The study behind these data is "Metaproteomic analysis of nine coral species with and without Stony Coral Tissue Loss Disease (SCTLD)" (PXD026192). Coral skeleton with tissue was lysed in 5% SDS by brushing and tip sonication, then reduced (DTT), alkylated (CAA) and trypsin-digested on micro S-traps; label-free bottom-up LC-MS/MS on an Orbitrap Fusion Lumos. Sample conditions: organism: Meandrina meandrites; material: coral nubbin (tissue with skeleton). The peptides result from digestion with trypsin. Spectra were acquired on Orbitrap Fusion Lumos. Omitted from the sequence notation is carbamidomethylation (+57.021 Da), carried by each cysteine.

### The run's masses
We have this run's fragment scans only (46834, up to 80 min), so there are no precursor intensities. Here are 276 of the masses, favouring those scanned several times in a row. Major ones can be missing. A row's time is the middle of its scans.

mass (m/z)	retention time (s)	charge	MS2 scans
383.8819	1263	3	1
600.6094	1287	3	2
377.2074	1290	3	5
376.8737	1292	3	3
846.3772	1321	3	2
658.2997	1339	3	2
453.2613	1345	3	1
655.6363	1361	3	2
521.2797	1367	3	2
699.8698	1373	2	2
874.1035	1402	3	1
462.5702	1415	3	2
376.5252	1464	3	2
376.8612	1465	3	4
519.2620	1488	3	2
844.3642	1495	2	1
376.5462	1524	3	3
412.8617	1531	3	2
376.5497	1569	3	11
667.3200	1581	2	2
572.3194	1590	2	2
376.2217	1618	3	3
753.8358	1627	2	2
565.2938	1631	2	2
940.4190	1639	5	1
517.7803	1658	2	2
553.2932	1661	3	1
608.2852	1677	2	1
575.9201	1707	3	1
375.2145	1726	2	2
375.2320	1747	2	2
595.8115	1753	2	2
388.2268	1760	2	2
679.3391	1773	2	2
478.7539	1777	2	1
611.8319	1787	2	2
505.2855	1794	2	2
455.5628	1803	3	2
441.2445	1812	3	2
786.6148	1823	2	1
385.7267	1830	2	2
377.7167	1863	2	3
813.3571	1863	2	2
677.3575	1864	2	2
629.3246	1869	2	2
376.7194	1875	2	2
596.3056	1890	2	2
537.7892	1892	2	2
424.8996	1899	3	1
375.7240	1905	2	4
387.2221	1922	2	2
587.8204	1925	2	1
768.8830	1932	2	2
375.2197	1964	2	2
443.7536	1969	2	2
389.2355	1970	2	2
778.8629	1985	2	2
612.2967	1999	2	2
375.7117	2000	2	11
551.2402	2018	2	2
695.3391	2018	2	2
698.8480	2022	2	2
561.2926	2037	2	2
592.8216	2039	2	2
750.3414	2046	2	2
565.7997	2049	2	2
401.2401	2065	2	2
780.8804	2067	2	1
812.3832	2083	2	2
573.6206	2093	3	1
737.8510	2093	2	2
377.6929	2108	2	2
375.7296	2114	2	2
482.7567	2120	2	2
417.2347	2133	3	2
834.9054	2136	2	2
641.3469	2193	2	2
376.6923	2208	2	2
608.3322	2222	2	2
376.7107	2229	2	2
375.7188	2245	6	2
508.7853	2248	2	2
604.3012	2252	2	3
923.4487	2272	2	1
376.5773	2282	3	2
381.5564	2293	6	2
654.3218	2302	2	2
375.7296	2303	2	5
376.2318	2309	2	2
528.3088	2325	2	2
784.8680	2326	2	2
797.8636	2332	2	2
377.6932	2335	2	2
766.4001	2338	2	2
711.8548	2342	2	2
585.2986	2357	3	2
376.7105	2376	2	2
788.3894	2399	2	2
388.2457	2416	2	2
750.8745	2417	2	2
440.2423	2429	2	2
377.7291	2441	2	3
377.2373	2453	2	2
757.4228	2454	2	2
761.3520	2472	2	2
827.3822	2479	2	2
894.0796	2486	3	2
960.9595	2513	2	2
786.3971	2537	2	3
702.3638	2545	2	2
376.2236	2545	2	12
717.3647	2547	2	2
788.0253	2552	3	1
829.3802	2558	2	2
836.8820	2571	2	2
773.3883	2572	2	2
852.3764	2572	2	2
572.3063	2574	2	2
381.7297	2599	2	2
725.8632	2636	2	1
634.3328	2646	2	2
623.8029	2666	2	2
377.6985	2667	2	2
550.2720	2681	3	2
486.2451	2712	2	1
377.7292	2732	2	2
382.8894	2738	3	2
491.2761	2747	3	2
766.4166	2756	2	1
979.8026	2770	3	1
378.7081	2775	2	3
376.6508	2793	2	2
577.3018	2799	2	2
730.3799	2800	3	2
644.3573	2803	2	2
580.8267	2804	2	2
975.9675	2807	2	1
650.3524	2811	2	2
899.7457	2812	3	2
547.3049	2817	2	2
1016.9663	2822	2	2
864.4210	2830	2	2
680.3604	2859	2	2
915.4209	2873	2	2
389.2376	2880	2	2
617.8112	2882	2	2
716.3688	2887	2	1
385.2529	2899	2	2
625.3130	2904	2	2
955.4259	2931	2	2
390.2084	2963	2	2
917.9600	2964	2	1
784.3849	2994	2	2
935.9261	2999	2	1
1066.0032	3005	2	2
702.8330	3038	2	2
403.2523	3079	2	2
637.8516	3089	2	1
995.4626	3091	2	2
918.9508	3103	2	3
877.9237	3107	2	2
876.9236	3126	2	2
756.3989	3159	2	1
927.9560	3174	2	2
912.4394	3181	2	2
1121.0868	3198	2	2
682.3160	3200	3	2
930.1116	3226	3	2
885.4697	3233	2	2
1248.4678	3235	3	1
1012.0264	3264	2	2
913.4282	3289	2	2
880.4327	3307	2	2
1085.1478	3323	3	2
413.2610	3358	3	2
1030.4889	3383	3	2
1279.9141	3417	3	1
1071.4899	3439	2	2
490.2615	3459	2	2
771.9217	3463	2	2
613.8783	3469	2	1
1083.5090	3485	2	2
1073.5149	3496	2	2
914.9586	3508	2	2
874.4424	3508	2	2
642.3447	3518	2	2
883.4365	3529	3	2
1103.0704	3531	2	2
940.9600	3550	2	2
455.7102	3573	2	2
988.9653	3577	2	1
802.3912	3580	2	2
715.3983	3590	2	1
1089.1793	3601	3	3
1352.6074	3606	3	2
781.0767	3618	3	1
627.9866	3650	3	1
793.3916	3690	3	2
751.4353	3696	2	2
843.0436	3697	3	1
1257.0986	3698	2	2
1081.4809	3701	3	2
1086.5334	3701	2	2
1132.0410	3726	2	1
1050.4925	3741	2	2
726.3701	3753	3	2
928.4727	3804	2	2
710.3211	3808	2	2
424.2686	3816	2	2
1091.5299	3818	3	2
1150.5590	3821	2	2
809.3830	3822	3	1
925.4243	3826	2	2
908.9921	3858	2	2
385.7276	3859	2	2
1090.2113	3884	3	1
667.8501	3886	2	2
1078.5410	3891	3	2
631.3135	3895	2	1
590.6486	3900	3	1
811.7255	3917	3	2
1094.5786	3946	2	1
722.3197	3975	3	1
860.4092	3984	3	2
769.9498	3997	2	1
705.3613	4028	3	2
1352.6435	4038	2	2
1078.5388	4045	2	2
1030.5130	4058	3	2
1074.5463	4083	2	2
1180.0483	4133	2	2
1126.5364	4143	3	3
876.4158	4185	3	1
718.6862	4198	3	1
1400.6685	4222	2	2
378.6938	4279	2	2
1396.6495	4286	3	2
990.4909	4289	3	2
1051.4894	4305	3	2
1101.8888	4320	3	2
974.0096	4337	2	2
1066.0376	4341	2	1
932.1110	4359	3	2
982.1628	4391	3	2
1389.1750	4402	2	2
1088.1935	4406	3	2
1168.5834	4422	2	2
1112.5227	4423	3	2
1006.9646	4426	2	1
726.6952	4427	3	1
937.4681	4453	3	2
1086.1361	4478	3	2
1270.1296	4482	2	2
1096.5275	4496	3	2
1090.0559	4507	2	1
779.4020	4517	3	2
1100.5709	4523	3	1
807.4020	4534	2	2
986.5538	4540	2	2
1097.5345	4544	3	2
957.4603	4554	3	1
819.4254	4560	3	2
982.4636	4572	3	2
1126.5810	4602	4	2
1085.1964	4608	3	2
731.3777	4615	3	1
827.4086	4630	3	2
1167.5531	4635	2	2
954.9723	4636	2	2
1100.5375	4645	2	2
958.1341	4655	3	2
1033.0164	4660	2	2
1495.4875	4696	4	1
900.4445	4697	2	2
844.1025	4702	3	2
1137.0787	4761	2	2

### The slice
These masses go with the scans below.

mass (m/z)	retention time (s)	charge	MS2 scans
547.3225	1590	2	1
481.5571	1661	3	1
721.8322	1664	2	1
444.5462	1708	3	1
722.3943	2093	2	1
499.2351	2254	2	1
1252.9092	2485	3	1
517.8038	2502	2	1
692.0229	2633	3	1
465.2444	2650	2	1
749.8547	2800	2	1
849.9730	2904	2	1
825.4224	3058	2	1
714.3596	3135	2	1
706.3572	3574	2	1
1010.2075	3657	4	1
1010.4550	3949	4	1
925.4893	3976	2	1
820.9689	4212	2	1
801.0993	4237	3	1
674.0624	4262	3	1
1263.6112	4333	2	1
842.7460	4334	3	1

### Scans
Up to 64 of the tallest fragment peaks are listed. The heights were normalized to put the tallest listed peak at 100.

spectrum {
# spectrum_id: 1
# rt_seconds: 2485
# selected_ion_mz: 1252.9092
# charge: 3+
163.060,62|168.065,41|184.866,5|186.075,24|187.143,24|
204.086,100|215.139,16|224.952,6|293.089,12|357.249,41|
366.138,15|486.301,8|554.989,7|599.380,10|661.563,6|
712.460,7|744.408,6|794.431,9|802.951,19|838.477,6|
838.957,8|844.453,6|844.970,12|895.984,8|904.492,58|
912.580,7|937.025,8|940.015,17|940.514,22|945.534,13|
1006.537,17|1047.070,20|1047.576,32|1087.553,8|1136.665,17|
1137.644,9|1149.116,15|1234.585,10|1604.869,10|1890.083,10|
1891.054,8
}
Marked peaks: 357.249 -> y3, 486.301 -> y4, 599.380 -> y5, 712.460 -> y6, 1604.869 -> y15, 802.951 -> y15²⁺, 838.477 -> y16²⁺, 215.139 -> b2, 794.431 -> y15-NH3²⁺, 187.143 -> a2, 168.065 -> ox HexNAc-2H2O, 186.075 -> ox HexNAc-H2O, 204.086 -> ox HexNAc, 366.138 -> ox HexHexNAc, 945.534 -> Y0²⁺, 1047.070 -> Y1²⁺, 1890.083 -> Y0, 1047.576 -> Y1²⁺ isotope
First choice: TIAPGSN(HexNAc2Hex9)VSHTIILEPLK picked at isotope +2 [0.90]

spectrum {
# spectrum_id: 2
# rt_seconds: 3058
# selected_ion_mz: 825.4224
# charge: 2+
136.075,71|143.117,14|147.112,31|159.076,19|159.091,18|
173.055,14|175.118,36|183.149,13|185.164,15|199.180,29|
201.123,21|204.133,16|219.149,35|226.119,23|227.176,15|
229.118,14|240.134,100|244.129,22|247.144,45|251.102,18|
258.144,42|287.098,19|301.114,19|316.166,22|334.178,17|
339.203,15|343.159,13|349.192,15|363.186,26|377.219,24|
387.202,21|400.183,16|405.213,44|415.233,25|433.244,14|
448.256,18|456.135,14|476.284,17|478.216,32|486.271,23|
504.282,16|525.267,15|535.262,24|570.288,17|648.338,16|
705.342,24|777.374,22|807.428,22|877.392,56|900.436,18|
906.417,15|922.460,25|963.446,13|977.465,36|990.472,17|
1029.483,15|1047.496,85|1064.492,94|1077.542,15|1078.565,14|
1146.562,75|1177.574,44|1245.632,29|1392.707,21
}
Marked peaks: 244.129 -> y3, 990.472 -> y11, 1047.496 -> y12, 1146.562 -> y13, 1245.632 -> y14, 1392.707 -> y15, 258.144 -> b3, 405.213 -> b4, 504.282 -> b5, 226.119 -> y3-H2O, 1029.483 -> y12-H2O, 240.134 -> b3-H2O, 387.202 -> b4-H2O, 486.271 -> b5-H2O, 377.219 -> a4
First choice: SGLFVVGPESAGAHPGPA [0.75]

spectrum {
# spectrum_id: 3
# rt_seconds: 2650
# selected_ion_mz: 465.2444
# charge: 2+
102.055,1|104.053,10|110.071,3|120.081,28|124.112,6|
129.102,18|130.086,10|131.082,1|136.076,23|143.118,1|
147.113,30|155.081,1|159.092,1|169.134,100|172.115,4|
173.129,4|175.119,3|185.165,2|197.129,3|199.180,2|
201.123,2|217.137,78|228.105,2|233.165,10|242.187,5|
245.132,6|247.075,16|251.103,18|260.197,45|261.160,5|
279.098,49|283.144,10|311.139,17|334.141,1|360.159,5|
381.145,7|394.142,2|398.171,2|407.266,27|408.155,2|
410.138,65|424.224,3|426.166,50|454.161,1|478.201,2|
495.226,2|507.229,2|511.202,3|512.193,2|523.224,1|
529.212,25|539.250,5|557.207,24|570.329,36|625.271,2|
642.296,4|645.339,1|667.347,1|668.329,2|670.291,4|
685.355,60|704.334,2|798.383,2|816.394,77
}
Marked peaks: 147.113 -> y1, 260.197 -> y2, 407.266 -> y3, 570.329 -> y4, 685.355 -> y5, 816.394 -> y6, 245.132 -> b2, 360.159 -> b3, 523.224 -> b4, 670.291 -> b5, 129.102 -> y1-H2O, 130.086 -> y1-NH3, 242.187 -> y2-H2O, 667.347 -> y5-H2O, 668.329 -> y5-NH3, 798.383 -> y6-H2O, 217.137 -> a2, 495.226 -> a4, 642.296 -> a5, 233.165 -> internal-FI-CO, 247.075 -> internal-MD, 251.103 -> internal-DY-CO, 261.160 -> internal-FI, 279.098 -> internal-DY, 283.144 -> internal-YF-CO, 311.139 -> internal-YF, 410.138 -> internal-MDY, 424.224 -> internal-YFI, 426.166 -> internal-DYF, 539.250 -> internal-DYFI, 557.207 -> internal-MDYF, 104.053 -> immonium M, 120.081 -> immonium F, 136.076 -> immonium Y
First choice: IMDYFIK [0.99]

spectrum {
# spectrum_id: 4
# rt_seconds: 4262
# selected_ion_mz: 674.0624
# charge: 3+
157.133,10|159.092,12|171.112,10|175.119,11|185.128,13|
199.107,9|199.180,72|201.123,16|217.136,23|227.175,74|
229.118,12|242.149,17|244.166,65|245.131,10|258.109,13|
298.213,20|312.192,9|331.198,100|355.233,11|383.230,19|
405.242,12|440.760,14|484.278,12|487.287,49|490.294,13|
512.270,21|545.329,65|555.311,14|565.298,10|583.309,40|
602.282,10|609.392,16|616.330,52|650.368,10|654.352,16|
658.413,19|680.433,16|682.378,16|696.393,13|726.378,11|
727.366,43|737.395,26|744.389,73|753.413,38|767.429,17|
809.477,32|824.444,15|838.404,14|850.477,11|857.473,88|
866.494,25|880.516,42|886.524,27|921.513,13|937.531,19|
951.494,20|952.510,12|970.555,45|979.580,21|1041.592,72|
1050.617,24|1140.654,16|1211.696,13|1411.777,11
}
Marked peaks: 244.166 -> y2, 331.198 -> y3, 487.287 -> y5, 616.330 -> y6, 744.389 -> y7, 857.473 -> y8, 970.555 -> y9, 1041.592 -> y10, 1140.654 -> y11, 1211.696 -> y12, 1411.777 -> y14, 227.175 -> b2, 298.213 -> b3, 609.392 -> b6, 680.433 -> b7, 809.477 -> b8, 880.516 -> b9, 979.580 -> b10, 1050.617 -> b11, 726.378 -> y7-H2O, 727.366 -> y7-NH3, 199.180 -> a2, 157.133 -> internal-LA-CO, 171.112 -> internal-AV, 185.128 -> internal-LA, 199.107 -> internal-PT, 242.149 -> internal-LQ, 258.109 -> internal-QE, 312.192 -> internal-PTL, 355.233 -> internal-LLQ, 383.230 -> internal-LAPT, 484.278 -> internal-LLQE, 512.270 -> internal-PTLAE, 583.309 -> internal-PTLAEA
First choice: ILAPTLAEAVALLQEGVSPK [0.99]

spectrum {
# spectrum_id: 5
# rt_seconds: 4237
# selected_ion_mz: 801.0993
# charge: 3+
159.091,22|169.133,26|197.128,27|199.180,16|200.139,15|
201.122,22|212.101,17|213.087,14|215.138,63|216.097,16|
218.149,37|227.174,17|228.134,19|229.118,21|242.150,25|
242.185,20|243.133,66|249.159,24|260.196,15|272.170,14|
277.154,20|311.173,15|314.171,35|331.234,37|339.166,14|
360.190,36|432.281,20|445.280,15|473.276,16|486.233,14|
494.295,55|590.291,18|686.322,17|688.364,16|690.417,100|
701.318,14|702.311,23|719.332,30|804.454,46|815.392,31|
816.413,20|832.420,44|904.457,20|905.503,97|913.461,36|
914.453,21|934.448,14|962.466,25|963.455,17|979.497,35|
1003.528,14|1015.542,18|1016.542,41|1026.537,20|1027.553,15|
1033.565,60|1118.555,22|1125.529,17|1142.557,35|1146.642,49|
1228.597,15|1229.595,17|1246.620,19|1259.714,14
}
Marked peaks: 218.149 -> y2, 331.234 -> y3, 494.295 -> y4, 690.417 -> y6, 804.454 -> y7, 905.503 -> y8, 1033.565 -> y9, 1146.642 -> y10, 1259.714 -> y11, 243.133 -> b2, 314.171 -> b3, 719.332 -> b6, 832.420 -> b7, 979.497 -> b8, 1142.557 -> b9, 200.139 -> y2-H2O, 201.122 -> y2-NH3, 1015.542 -> y9-H2O, 1016.542 -> y9-NH3, 701.318 -> b6-H2O, 702.311 -> b6-NH3, 815.392 -> b7-NH3, 962.466 -> b8-NH3, 1125.529 -> b9-NH3, 215.138 -> a2, 169.133 -> internal-PV-CO, 197.128 -> internal-PV, 199.180 -> internal-LL-CO, 212.101 -> internal-NP, 216.097 -> internal-TN, 227.174 -> internal-LL, 228.134 -> internal-NL, 242.150 -> internal-LQ, 249.159 -> internal-YL-CO, 277.154 -> internal-YL, 311.173 -> internal-NPV, 360.190 -> internal-PVY, 473.276 -> internal-PVYL
First choice: LEAYQNLFYLLQTNPVYLAK [0.99]

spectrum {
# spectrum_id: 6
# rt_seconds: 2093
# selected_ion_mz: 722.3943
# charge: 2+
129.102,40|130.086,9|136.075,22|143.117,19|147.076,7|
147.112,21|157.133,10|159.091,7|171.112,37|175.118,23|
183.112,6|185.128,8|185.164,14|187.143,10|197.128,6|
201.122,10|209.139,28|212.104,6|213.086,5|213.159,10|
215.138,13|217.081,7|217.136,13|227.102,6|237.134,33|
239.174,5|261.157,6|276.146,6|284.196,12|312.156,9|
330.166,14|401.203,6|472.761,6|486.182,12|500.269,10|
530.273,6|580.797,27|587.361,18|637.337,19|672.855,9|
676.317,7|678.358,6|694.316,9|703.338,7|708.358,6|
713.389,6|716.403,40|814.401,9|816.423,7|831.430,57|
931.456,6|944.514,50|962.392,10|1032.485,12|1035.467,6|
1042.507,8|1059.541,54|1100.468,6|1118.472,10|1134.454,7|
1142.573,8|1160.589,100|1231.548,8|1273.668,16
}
Marked peaks: 147.112 -> y1, 261.157 -> y2, 587.361 -> y5, 716.403 -> y6, 831.430 -> y7, 944.514 -> y8, 472.761 -> y8²⁺, 1059.541 -> y9, 530.273 -> y9²⁺, 1160.589 -> y10, 580.797 -> y10²⁺, 1273.668 -> y11, 637.337 -> y11²⁺, 672.855 -> y12²⁺, 171.112 -> b2, 284.196 -> b3, 500.269 -> b5, 129.102 -> y1-H2O, 130.086 -> y1-NH3, 814.401 -> y7-NH3, 1042.507 -> y9-NH3, 1142.573 -> y10-H2O, 143.117 -> a2, 713.389 -> prec-H2O²⁺, 157.133 -> internal-AI-CO, 185.128 -> internal-AI, 187.143 -> internal-IT-CO, 197.128 -> internal-IT-H2O, 215.138 -> internal-IT, 217.081 -> internal-TD, 312.156 -> internal-ITD-H2O, 330.166 -> internal-ITD, 401.203 -> internal-AITD
First choice: VAITDIDEGRLNK [0.99]

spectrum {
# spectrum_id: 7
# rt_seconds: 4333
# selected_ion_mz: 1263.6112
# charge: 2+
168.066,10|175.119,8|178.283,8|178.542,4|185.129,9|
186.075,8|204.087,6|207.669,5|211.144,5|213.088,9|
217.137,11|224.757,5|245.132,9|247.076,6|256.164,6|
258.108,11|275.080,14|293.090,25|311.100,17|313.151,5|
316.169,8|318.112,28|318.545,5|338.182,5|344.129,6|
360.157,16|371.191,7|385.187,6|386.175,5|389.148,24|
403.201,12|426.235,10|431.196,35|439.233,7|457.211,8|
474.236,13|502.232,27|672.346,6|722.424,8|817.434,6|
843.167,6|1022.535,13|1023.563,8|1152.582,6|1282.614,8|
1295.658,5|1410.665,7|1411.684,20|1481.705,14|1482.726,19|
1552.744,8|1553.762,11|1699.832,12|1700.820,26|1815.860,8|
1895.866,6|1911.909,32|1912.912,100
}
Marked peaks: 175.119 -> y1, 338.182 -> y2, 439.233 -> y3, 722.424 -> y6, 1022.535 -> y8, 1282.614 -> y10, 1410.665 -> y12, 1481.705 -> y13, 1552.744 -> y14, 1699.832 -> y15, 1911.909 -> y17, 318.112 -> b3, 431.196 -> b4, 502.232 -> b5, 403.201 -> a4, 474.236 -> a5, 316.169 -> internal-MIA, 360.157 -> internal-DMI, 389.148 -> internal-GAME
First choice: ADMIAIPDFAAGAMENWGLITYR [0.99]

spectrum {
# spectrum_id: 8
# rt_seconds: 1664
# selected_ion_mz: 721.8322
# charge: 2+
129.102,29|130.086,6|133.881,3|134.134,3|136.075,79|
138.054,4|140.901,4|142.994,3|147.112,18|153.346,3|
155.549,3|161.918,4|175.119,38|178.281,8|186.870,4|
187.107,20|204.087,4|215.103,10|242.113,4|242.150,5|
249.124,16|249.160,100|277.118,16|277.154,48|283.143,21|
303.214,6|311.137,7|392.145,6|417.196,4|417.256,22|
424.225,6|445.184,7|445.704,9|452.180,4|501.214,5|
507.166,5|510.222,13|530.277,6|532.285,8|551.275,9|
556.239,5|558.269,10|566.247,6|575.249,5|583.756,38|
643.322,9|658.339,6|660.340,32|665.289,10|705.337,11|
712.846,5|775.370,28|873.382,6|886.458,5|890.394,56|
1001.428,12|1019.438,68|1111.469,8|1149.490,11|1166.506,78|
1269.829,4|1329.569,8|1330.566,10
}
Marked peaks: 175.119 -> y1, 303.214 -> y2, 417.256 -> y3, 532.285 -> y4, 660.340 -> y5, 775.370 -> y6, 890.394 -> y7, 445.704 -> y7²⁺, 1019.438 -> y8, 510.222 -> y8²⁺, 1166.506 -> y9, 583.756 -> y9²⁺, 1329.569 -> y10, 665.289 -> y10²⁺, 277.154 -> b2, 424.225 -> b3, 643.322 -> y5-NH3, 1001.428 -> y8-H2O, 501.214 -> y8-H2O²⁺, 1149.490 -> y9-NH3, 575.249 -> y9-NH3²⁺, 249.160 -> a2, 249.124 -> internal-FE-CO, 277.118 -> internal-FE, 283.143 -> internal-YF-CO, 311.137 -> internal-YF, 392.145 -> internal-FED, 136.075 -> immonium Y, 1330.566 -> y10 isotope
First choice: LYFEDDQDNKR [0.99]

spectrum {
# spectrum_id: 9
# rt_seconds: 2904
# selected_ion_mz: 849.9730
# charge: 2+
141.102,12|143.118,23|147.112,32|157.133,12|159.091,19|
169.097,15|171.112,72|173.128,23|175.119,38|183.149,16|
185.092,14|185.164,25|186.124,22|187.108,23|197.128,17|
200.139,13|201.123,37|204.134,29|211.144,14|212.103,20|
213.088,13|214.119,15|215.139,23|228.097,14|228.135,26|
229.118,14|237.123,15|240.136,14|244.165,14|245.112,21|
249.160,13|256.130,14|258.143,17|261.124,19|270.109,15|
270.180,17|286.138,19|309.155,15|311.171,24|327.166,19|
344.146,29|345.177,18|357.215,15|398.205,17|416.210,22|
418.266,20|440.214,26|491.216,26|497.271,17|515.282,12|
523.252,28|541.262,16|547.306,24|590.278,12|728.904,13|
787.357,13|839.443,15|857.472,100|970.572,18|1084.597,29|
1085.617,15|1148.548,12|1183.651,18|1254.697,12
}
Marked peaks: 147.112 -> y1, 204.134 -> y2, 418.266 -> y4, 547.306 -> y5, 857.472 -> y8, 1084.597 -> y10, 1183.651 -> y11, 1254.697 -> y12, 171.112 -> b2, 270.180 -> b3, 357.215 -> b4, 515.282 -> b6, 186.124 -> y2-H2O, 187.108 -> y2-NH3, 497.271 -> b6-H2O, 143.118 -> a2, 240.136 -> internal-AVS-H2O, 258.143 -> internal-AVS, 311.171 -> internal-PNV, 345.177 -> internal-AVSS, 440.214 -> internal-PNVE, 541.262 -> internal-PNVET
First choice: VAVSSAVNLPNVETIGK picked at isotope +1 [0.90]

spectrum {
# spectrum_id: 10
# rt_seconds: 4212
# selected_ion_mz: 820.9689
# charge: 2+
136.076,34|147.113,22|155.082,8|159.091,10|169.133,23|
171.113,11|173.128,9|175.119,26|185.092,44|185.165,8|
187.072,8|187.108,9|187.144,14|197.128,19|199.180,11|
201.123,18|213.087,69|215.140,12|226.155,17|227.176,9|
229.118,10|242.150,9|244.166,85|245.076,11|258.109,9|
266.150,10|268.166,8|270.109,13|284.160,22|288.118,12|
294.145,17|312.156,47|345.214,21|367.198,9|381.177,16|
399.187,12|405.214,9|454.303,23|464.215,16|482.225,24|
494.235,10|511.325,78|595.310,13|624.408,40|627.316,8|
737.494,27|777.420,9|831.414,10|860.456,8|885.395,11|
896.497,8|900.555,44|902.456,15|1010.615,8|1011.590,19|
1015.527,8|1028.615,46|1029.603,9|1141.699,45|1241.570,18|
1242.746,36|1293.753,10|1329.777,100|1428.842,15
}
Marked peaks: 147.113 -> y1, 244.166 -> y2, 454.303 -> y4, 511.325 -> y5, 624.408 -> y6, 737.494 -> y7, 900.555 -> y8, 1028.615 -> y9, 1141.699 -> y10, 1242.746 -> y11, 1329.777 -> y12, 1428.842 -> y13, 213.087 -> b2, 312.156 -> b3, 399.187 -> b4, 226.155 -> y2-H2O, 1011.590 -> y9-NH3, 294.145 -> b3-H2O, 381.177 -> b4-H2O, 482.225 -> b5-H2O, 595.310 -> b6-H2O, 185.092 -> a2, 284.160 -> a3, 155.082 -> internal-GP, 169.133 -> internal-PV-CO, 171.113 -> internal-LG, 187.108 -> internal-VS, 187.144 -> internal-TL-CO, 197.128 -> internal-PV, 199.180 -> internal-LL-CO, 215.140 -> internal-TL, 227.176 -> internal-LL, 242.150 -> internal-LQ, 268.166 -> internal-LGP, 405.214 -> internal-LQY, 136.076 -> immonium Y
First choice: DPVSTLQYLLGPLPK [0.99]

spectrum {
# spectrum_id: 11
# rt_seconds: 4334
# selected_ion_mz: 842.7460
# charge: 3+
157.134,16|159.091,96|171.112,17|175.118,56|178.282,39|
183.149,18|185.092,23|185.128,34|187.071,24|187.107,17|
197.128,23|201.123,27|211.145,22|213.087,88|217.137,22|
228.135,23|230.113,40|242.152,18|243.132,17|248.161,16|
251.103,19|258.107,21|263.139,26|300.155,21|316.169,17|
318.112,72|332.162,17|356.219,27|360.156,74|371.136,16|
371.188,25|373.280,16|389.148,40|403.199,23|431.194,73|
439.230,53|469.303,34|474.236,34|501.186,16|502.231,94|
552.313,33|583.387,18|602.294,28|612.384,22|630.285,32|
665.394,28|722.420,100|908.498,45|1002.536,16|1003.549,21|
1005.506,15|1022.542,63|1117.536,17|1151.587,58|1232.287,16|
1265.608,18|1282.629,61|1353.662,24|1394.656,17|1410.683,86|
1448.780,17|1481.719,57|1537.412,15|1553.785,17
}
Same neutral mass as scan 7, at another charge and at about the same time. Shared peaks include that scan's b5, y1, y3, y6, y8, y10, y12 and y13.
Marked peaks: 175.118 -> y1, 439.230 -> y3, 552.313 -> y4, 665.394 -> y5, 722.420 -> y6, 908.498 -> y7, 1022.542 -> y8, 1151.587 -> y9, 1282.629 -> y10, 1353.662 -> y11, 1410.683 -> y12, 1481.719 -> y13, 187.071 -> b2, 318.112 -> b3, 431.194 -> b4, 502.231 -> b5, 1005.506 -> y8-NH3, 1265.608 -> y10-NH3, 403.199 -> a4, 474.236 -> a5, 157.134 -> internal-IA-CO, 171.112 -> internal-GL, 183.149 -> internal-IP-CO, 185.092 -> internal-PD-CO, 185.128 -> internal-IA, 211.145 -> internal-IP, 213.087 -> internal-PD, 316.169 -> internal-MIA, 360.156 -> internal-DMI, 389.148 -> internal-GAME, 159.091 -> immonium W
First choice: ADMIAIPDFAAGAMENWGLITYR [0.99]

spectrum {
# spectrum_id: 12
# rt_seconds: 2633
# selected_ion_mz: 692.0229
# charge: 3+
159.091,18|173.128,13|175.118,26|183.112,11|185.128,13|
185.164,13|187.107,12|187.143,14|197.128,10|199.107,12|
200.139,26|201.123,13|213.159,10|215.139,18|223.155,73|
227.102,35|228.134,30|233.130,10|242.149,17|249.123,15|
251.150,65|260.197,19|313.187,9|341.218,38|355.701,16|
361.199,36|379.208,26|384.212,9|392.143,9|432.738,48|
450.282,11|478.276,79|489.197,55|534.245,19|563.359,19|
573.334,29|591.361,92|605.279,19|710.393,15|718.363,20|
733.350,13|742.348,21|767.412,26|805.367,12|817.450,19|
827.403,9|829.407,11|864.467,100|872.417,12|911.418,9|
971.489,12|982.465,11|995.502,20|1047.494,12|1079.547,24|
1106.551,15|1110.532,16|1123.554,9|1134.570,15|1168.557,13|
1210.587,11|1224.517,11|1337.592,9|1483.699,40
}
Marked peaks: 260.197 -> y2, 573.334 -> y6, 710.393 -> y7, 355.701 -> y7²⁺, 767.412 -> y8, 384.212 -> y8²⁺, 864.467 -> y9, 432.738 -> y9²⁺, 995.502 -> y10, 1110.532 -> y11, 1483.699 -> y14, 742.348 -> y14²⁺, 251.150 -> b2, 379.208 -> b3, 478.276 -> b4, 591.361 -> b5, 817.450 -> b7, 1079.547 -> b9, 1210.587 -> b10, 872.417 -> b16²⁺, 733.350 -> y14-H2O²⁺, 361.199 -> b3-H2O, 223.155 -> a2, 450.282 -> a4, 185.128 -> internal-AI, 185.164 -> internal-VI-CO, 199.107 -> internal-PE-CO, 200.139 -> internal-QV-CO, 213.159 -> internal-VI, 227.102 -> internal-PE, 228.134 -> internal-QV, 242.149 -> internal-IQ, 341.218 -> internal-IQV, 392.143 -> internal-EFD, 489.197 -> internal-PEFD, 534.245 -> internal-PGHGNA
First choice: HIQVIPEFDMPGHGNAAIK [0.99]

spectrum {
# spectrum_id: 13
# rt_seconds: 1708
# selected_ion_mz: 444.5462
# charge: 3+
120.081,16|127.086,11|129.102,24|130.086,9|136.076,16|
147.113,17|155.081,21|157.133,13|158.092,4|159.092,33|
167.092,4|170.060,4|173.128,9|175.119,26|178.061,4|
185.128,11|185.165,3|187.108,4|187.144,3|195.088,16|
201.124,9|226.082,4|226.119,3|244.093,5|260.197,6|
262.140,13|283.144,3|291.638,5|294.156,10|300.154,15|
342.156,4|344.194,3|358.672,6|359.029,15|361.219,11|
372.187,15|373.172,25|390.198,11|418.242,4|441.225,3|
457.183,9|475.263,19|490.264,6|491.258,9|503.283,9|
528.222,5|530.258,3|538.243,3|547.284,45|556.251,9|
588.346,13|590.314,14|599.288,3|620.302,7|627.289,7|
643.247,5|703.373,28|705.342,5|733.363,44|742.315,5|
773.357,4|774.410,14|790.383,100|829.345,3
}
Marked peaks: 147.113 -> y1, 262.140 -> y2, 390.198 -> y3, 503.283 -> y4, 590.314 -> y5, 705.342 -> y6, 294.156 -> b3, 441.225 -> b4, 556.251 -> b5, 627.289 -> b6, 742.315 -> b7, 829.345 -> b8, 130.086 -> y1-NH3, 372.187 -> y3-H2O, 373.172 -> y3-NH3, 538.243 -> b5-H2O, 129.102 -> a2, 342.156 -> internal-GHF, 457.183 -> internal-GHFD, 120.081 -> immonium F
First choice: VGHFDADSLQDK [0.99]

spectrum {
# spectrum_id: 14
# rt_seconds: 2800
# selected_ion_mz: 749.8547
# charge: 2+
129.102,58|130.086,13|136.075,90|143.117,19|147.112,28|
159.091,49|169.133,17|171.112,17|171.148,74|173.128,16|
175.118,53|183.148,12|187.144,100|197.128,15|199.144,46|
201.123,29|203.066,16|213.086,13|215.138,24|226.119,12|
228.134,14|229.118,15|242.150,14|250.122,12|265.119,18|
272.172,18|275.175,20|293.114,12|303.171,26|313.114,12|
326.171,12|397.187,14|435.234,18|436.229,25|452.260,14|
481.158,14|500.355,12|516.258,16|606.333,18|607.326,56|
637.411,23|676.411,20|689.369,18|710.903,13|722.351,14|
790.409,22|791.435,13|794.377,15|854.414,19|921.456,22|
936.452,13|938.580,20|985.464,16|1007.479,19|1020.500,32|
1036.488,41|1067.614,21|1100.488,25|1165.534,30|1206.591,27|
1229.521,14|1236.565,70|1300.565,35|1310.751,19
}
Marked peaks: 175.118 -> y1, 272.172 -> y2, 435.234 -> y3, 676.411 -> y5, 791.435 -> y6, 1020.500 -> y8, 1206.591 -> y9, 293.114 -> b2, 265.119 -> a2, 136.075 -> immonium Y, 159.091 -> immonium W
First choice: YEWNDDKLYPR [0.85]

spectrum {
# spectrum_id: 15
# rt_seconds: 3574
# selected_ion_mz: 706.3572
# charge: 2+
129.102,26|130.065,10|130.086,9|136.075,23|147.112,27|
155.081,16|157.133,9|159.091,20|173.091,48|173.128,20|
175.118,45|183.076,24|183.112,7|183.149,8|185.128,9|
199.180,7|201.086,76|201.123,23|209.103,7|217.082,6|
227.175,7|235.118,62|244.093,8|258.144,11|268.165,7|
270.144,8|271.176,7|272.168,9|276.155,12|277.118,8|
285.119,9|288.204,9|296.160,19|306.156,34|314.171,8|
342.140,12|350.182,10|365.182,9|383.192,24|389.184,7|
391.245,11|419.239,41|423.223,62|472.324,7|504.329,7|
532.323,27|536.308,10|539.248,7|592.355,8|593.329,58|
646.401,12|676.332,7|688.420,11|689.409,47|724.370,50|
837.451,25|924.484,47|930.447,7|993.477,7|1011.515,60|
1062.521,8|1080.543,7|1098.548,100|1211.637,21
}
Marked peaks: 147.112 -> y1, 276.155 -> y2, 423.223 -> y3, 536.308 -> y4, 593.329 -> y5, 724.370 -> y6, 837.451 -> y7, 924.484 -> y8, 1011.515 -> y9, 1098.548 -> y10, 1211.637 -> y11, 201.086 -> b2, 314.171 -> b3, 129.102 -> y1-H2O, 130.086 -> y1-NH3, 258.144 -> y2-H2O, 1080.543 -> y10-H2O, 183.076 -> b2-H2O, 296.160 -> b3-H2O, 383.192 -> b4-H2O, 173.091 -> a2, 157.133 -> internal-AL-CO, 173.128 -> internal-LS-CO, 183.112 -> internal-LS-H2O, 185.128 -> internal-AL, 201.123 -> internal-LS, 277.118 -> internal-FE, 389.184 -> internal-SLMG
First choice: EALSSSLMGIFEK [0.90]

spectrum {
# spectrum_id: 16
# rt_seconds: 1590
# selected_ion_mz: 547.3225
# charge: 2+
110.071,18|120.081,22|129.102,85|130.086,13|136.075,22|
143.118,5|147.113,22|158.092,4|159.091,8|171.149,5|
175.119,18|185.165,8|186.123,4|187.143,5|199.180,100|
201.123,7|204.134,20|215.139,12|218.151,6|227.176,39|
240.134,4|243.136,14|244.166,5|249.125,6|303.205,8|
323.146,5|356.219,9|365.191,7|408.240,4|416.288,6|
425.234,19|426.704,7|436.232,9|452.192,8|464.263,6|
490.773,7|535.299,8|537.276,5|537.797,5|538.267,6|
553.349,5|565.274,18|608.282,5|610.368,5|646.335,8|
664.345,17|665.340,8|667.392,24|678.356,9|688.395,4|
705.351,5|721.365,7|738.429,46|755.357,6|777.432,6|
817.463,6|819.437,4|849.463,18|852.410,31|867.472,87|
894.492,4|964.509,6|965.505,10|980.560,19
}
Marked peaks: none made
First choice: none found

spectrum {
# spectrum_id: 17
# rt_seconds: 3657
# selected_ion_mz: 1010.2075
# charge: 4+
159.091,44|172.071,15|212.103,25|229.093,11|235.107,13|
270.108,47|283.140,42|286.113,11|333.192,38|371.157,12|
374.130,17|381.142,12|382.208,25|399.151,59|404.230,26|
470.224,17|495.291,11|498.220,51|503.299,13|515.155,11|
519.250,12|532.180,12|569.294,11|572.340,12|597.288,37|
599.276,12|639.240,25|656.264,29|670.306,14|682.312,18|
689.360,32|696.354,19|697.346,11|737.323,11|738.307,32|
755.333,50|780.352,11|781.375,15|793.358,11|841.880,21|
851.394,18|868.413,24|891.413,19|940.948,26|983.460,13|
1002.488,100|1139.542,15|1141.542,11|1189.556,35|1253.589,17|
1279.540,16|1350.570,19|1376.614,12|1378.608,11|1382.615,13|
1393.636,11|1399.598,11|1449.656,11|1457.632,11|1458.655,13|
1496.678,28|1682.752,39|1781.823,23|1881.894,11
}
Marked peaks: 333.192 -> y2, 404.230 -> y3, 503.299 -> y4, 172.071 -> b2, 374.130 -> b4, 656.264 -> b7, 755.333 -> b8, 868.413 -> b9, 1399.598 -> b14, 639.240 -> b7-NH3, 737.323 -> b8-H2O, 738.307 -> b8-NH3, 851.394 -> b9-NH3, 270.108 -> internal-PGD, 283.140 -> internal-PNA, 286.113 -> internal-NNG, 382.208 -> internal-PNAV, 399.151 -> internal-EPGD, 495.291 -> internal-PNAVI, 498.220 -> internal-PGDEV, 597.288 -> internal-PGDEVV, 159.091 -> immonium W
First choice: NGSDPNAVINNGMDFEPGDEVVVWNENHPTNGDVAWK [0.90]

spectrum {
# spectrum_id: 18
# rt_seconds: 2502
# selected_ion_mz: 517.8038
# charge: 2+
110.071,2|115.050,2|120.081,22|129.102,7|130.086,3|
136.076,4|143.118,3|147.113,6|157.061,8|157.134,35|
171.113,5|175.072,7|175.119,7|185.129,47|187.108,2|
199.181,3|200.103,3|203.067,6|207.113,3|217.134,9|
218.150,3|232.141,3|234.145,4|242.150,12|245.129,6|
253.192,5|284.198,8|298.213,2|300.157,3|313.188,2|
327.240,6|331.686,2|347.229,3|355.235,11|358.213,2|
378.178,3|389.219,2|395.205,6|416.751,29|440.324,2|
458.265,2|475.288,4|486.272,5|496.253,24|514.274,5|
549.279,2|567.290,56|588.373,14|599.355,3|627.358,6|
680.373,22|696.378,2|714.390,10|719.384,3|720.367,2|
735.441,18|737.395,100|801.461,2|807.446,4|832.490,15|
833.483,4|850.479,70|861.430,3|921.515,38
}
Marked peaks: 175.119 -> y1, 232.141 -> y2, 395.205 -> y3, 496.253 -> y4, 567.290 -> y5, 680.373 -> y6, 737.395 -> y7, 850.479 -> y8, 921.515 -> y9, 185.129 -> b2, 298.213 -> b3, 355.235 -> b4, 378.178 -> y3-NH3, 549.279 -> y5-H2O, 331.686 -> y6-H2O²⁺, 719.384 -> y7-H2O, 720.367 -> y7-NH3, 157.134 -> a2, 327.240 -> a4, 143.118 -> internal-LG-CO, 171.113 -> internal-LG, 242.150 -> internal-ALG, 284.198 -> internal-LGL, 136.076 -> immonium Y
First choice: IALGLATYGR [0.99]

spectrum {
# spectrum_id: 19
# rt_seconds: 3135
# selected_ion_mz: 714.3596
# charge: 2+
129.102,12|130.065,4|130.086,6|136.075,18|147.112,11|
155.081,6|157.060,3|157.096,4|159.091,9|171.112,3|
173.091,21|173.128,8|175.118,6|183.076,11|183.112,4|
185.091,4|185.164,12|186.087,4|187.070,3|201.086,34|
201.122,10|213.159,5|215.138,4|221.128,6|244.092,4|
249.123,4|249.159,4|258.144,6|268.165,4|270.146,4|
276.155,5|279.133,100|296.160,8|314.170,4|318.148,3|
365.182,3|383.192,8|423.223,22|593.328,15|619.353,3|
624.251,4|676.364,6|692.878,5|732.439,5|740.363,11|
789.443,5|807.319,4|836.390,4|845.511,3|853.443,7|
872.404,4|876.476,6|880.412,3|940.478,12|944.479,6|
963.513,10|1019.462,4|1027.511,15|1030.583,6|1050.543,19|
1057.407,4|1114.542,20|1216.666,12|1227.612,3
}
Compared with scan 15, the neutral mass is about 16.00 Da heavier. Recurring here: scan 15's b2, b3, y1, y2, y3 and y5. Moved by the same mass: scan 15's y6 to 740.363, y7 to 853.443, y8 to 940.478, y9 to 1027.511, y10 to 1114.542.
Marked peaks: 147.112 -> y1, 276.155 -> y2, 423.223 -> y3, 593.328 -> y5, 740.363 -> y6, 853.443 -> y7, 940.478 -> y8, 1027.511 -> y9, 1114.542 -> y10, 201.086 -> b2, 314.170 -> b3, 129.102 -> y1-H2O, 130.086 -> y1-NH3, 258.144 -> y2-H2O, 676.364 -> y6-CH4SO, 789.443 -> y7-CH4SO, 876.476 -> y8-CH4SO, 963.513 -> y9-CH4SO, 1050.543 -> y10-CH4SO, 183.076 -> b2-H2O, 296.160 -> b3-H2O, 383.192 -> b4-H2O, 173.091 -> a2, 318.148 -> internal-LM(ox)G
First choice: EALSSSLM(ox)GIFEK [0.99]

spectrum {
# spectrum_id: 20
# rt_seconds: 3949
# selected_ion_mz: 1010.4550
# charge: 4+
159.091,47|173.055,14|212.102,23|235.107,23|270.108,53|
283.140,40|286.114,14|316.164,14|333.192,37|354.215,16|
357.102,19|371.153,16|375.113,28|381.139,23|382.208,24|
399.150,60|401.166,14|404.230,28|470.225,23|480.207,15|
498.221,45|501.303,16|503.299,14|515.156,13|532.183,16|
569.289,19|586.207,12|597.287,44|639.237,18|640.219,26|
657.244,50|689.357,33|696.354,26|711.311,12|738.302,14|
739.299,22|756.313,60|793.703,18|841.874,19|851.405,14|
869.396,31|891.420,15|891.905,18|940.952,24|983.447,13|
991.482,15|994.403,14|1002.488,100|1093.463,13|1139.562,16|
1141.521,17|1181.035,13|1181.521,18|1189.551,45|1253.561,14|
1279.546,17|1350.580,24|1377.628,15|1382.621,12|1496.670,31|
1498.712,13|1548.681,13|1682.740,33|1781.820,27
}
Relative to scan 17, this peptide measures about 0.99 Da heavier. The peaks in common include scan 17's y2, y3 and y4. Moved by the same mass: that scan's b2 to 173.055, b4 to 375.113, b7 to 657.244, b8 to 756.313, b9 to 869.396.
Marked peaks: 333.192 -> y2, 404.230 -> y3, 503.299 -> y4, 1377.628 -> y24²⁺, 173.055 -> b2, 375.113 -> b4, 586.207 -> b6, 657.244 -> b7, 756.313 -> b8, 869.396 -> b9, 983.447 -> b10, 1682.740 -> b31²⁺, 316.164 -> y2-NH3, 357.102 -> b4-H2O, 639.237 -> b7-H2O, 640.219 -> b7-NH3, 738.302 -> b8-H2O, 739.299 -> b8-NH3, 851.405 -> b9-H2O, 270.108 -> internal-PGD, 283.140 -> internal-PNA, 286.114 -> internal-NNG, 382.208 -> internal-PNAV, 399.150 -> internal-EPGD, 401.166 -> internal-GDEV, 498.221 -> internal-PGDEV, 597.287 -> internal-PGDEVV, 159.091 -> immonium W
First choice: N(deam)GSDPNAVINNGMDFEPGDEVVVWNENHPTNGDVAWK [0.90]

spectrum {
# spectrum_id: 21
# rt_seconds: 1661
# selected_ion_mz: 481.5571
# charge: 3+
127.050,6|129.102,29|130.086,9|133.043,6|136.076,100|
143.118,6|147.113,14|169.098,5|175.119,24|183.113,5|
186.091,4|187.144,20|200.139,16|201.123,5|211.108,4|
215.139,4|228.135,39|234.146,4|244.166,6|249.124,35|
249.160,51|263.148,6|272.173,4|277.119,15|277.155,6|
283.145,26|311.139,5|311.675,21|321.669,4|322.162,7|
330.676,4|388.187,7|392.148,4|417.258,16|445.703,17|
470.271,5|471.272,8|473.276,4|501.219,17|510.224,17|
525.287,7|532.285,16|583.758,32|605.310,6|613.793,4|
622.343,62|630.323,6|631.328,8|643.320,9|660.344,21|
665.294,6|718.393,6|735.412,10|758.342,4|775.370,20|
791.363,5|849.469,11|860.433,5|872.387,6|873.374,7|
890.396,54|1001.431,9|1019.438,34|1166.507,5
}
Same neutral mass as scan 8, in a different charge state and at about the same time. The peaks in common include scan 8's y6, y7, y7²⁺, y8, y8²⁺, y9, y9²⁺ and y10²⁺.
Marked peaks: 175.119 -> y1, 417.258 -> y3, 532.285 -> y4, 660.344 -> y5, 330.676 -> y5²⁺, 775.370 -> y6, 388.187 -> y6²⁺, 890.396 -> y7, 445.703 -> y7²⁺, 1019.438 -> y8, 510.224 -> y8²⁺, 1166.507 -> y9, 583.758 -> y9²⁺, 665.294 -> y10²⁺, 277.155 -> b2, 643.320 -> y5-NH3, 321.669 -> y5-H2O²⁺, 322.162 -> y5-NH3²⁺, 758.342 -> y6-NH3, 872.387 -> y7-H2O, 873.374 -> y7-NH3, 1001.431 -> y8-H2O, 501.219 -> y8-H2O²⁺, 249.160 -> a2, 249.124 -> internal-FE-CO, 277.119 -> internal-FE, 283.145 -> internal-YF-CO, 311.139 -> internal-YF, 392.148 -> internal-FED, 136.076 -> immonium Y
First choice: LYFEDDQDNKR [0.99]

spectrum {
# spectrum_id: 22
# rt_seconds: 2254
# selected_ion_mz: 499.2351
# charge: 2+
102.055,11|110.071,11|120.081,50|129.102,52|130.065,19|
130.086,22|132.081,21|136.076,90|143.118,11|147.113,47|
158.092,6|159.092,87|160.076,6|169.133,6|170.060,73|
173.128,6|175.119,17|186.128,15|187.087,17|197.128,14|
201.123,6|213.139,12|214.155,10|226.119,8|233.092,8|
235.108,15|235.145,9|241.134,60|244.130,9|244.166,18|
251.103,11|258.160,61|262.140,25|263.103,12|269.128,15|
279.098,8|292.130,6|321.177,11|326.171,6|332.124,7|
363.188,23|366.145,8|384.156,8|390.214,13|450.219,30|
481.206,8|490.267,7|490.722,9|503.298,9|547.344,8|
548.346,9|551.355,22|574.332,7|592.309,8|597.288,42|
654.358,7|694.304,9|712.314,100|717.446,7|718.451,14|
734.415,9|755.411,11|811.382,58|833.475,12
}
Marked peaks: 147.113 -> y1, 262.140 -> y2, 363.188 -> y3, 450.219 -> y4, 597.288 -> y5, 712.314 -> y6, 811.382 -> y7, 129.102 -> y1-H2O, 130.086 -> y1-NH3, 244.130 -> y2-H2O, 694.304 -> y6-H2O, 258.160 -> a2, 490.722 -> prec-NH3²⁺, 235.108 -> internal-FS, 263.103 -> internal-DF, 120.081 -> immonium F, 159.092 -> immonium W
First choice: WVDFSTDK [0.99]

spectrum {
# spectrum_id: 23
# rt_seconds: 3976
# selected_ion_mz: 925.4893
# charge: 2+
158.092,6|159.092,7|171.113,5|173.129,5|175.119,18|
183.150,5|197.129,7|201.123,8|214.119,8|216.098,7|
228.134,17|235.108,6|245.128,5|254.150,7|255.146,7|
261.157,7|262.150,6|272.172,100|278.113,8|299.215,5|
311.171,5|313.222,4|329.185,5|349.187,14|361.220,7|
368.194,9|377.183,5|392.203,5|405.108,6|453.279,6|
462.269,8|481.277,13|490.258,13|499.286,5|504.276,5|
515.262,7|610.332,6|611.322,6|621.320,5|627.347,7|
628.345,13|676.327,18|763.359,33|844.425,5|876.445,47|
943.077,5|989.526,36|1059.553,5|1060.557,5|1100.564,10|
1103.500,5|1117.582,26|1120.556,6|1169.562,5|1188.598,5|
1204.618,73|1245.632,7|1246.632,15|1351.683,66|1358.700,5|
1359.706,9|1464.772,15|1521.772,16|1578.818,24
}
Marked peaks: 175.119 -> y1, 262.150 -> y2, 676.327 -> y6, 763.359 -> y7, 876.445 -> y8, 989.526 -> y9, 1117.582 -> y10, 1204.618 -> y11, 1351.683 -> y12, 1464.772 -> y13, 1521.772 -> y14, 1578.818 -> y15, 329.185 -> b4, 499.286 -> b6, 158.092 -> y1-NH3, 245.128 -> y2-NH3, 1100.564 -> y10-NH3, 254.150 -> b3-H2O, 311.171 -> b4-H2O, 368.194 -> b5-H2O, 481.277 -> b6-H2O, 628.345 -> b7-H2O, 844.425 -> b9-NH3, 171.113 -> internal-IG, 173.129 -> internal-LS-CO, 201.123 -> internal-LS, 216.098 -> internal-SQ, 228.134 -> internal-IGG, 235.108 -> internal-FS
First choice: GTIGGLFSQILSGE(me)E(me)ASR [0.65]

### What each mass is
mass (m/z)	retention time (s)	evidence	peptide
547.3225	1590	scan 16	unlabelled
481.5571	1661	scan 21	LYFEDDQDNKR
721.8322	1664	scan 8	LYFEDDQDNKR
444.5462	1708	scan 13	VGHFDADSLQDK
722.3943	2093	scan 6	VAITDIDEGRLNK
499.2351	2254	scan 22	WVDFSTDK
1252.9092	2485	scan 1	TIAPGSN(HexNAc2Hex9)VSHTIILEPLK picked at isotope +2
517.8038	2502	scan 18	IALGLATYGR
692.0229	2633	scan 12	HIQVIPEFDMPGHGNAAIK
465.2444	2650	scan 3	IMDYFIK
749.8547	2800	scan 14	YEWNDDKLYPR
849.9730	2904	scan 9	VAVSSAVNLPNVETIGK picked at isotope +1
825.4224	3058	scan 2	SGLFVVGPESAGAHPGPA (uncertain)
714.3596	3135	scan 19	EALSSSLM(ox)GIFEK
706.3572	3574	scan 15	EALSSSLMGIFEK
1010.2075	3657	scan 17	NGSDPNAVINNGMDFEPGDEVVVWNENHPTNGDVAWK
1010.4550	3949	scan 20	N(deam)GSDPNAVINNGMDFEPGDEVVVWNENHPTNGDVAWK
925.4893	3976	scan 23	GTIGGLFSQILSGE(me)E(me)ASR (uncertain)
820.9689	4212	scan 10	DPVSTLQYLLGPLPK
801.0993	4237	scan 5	LEAYQNLFYLLQTNPVYLAK
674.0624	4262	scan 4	ILAPTLAEAVALLQEGVSPK
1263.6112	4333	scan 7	ADMIAIPDFAAGAMENWGLITYR
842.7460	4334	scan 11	ADMIAIPDFAAGAMENWGLITYR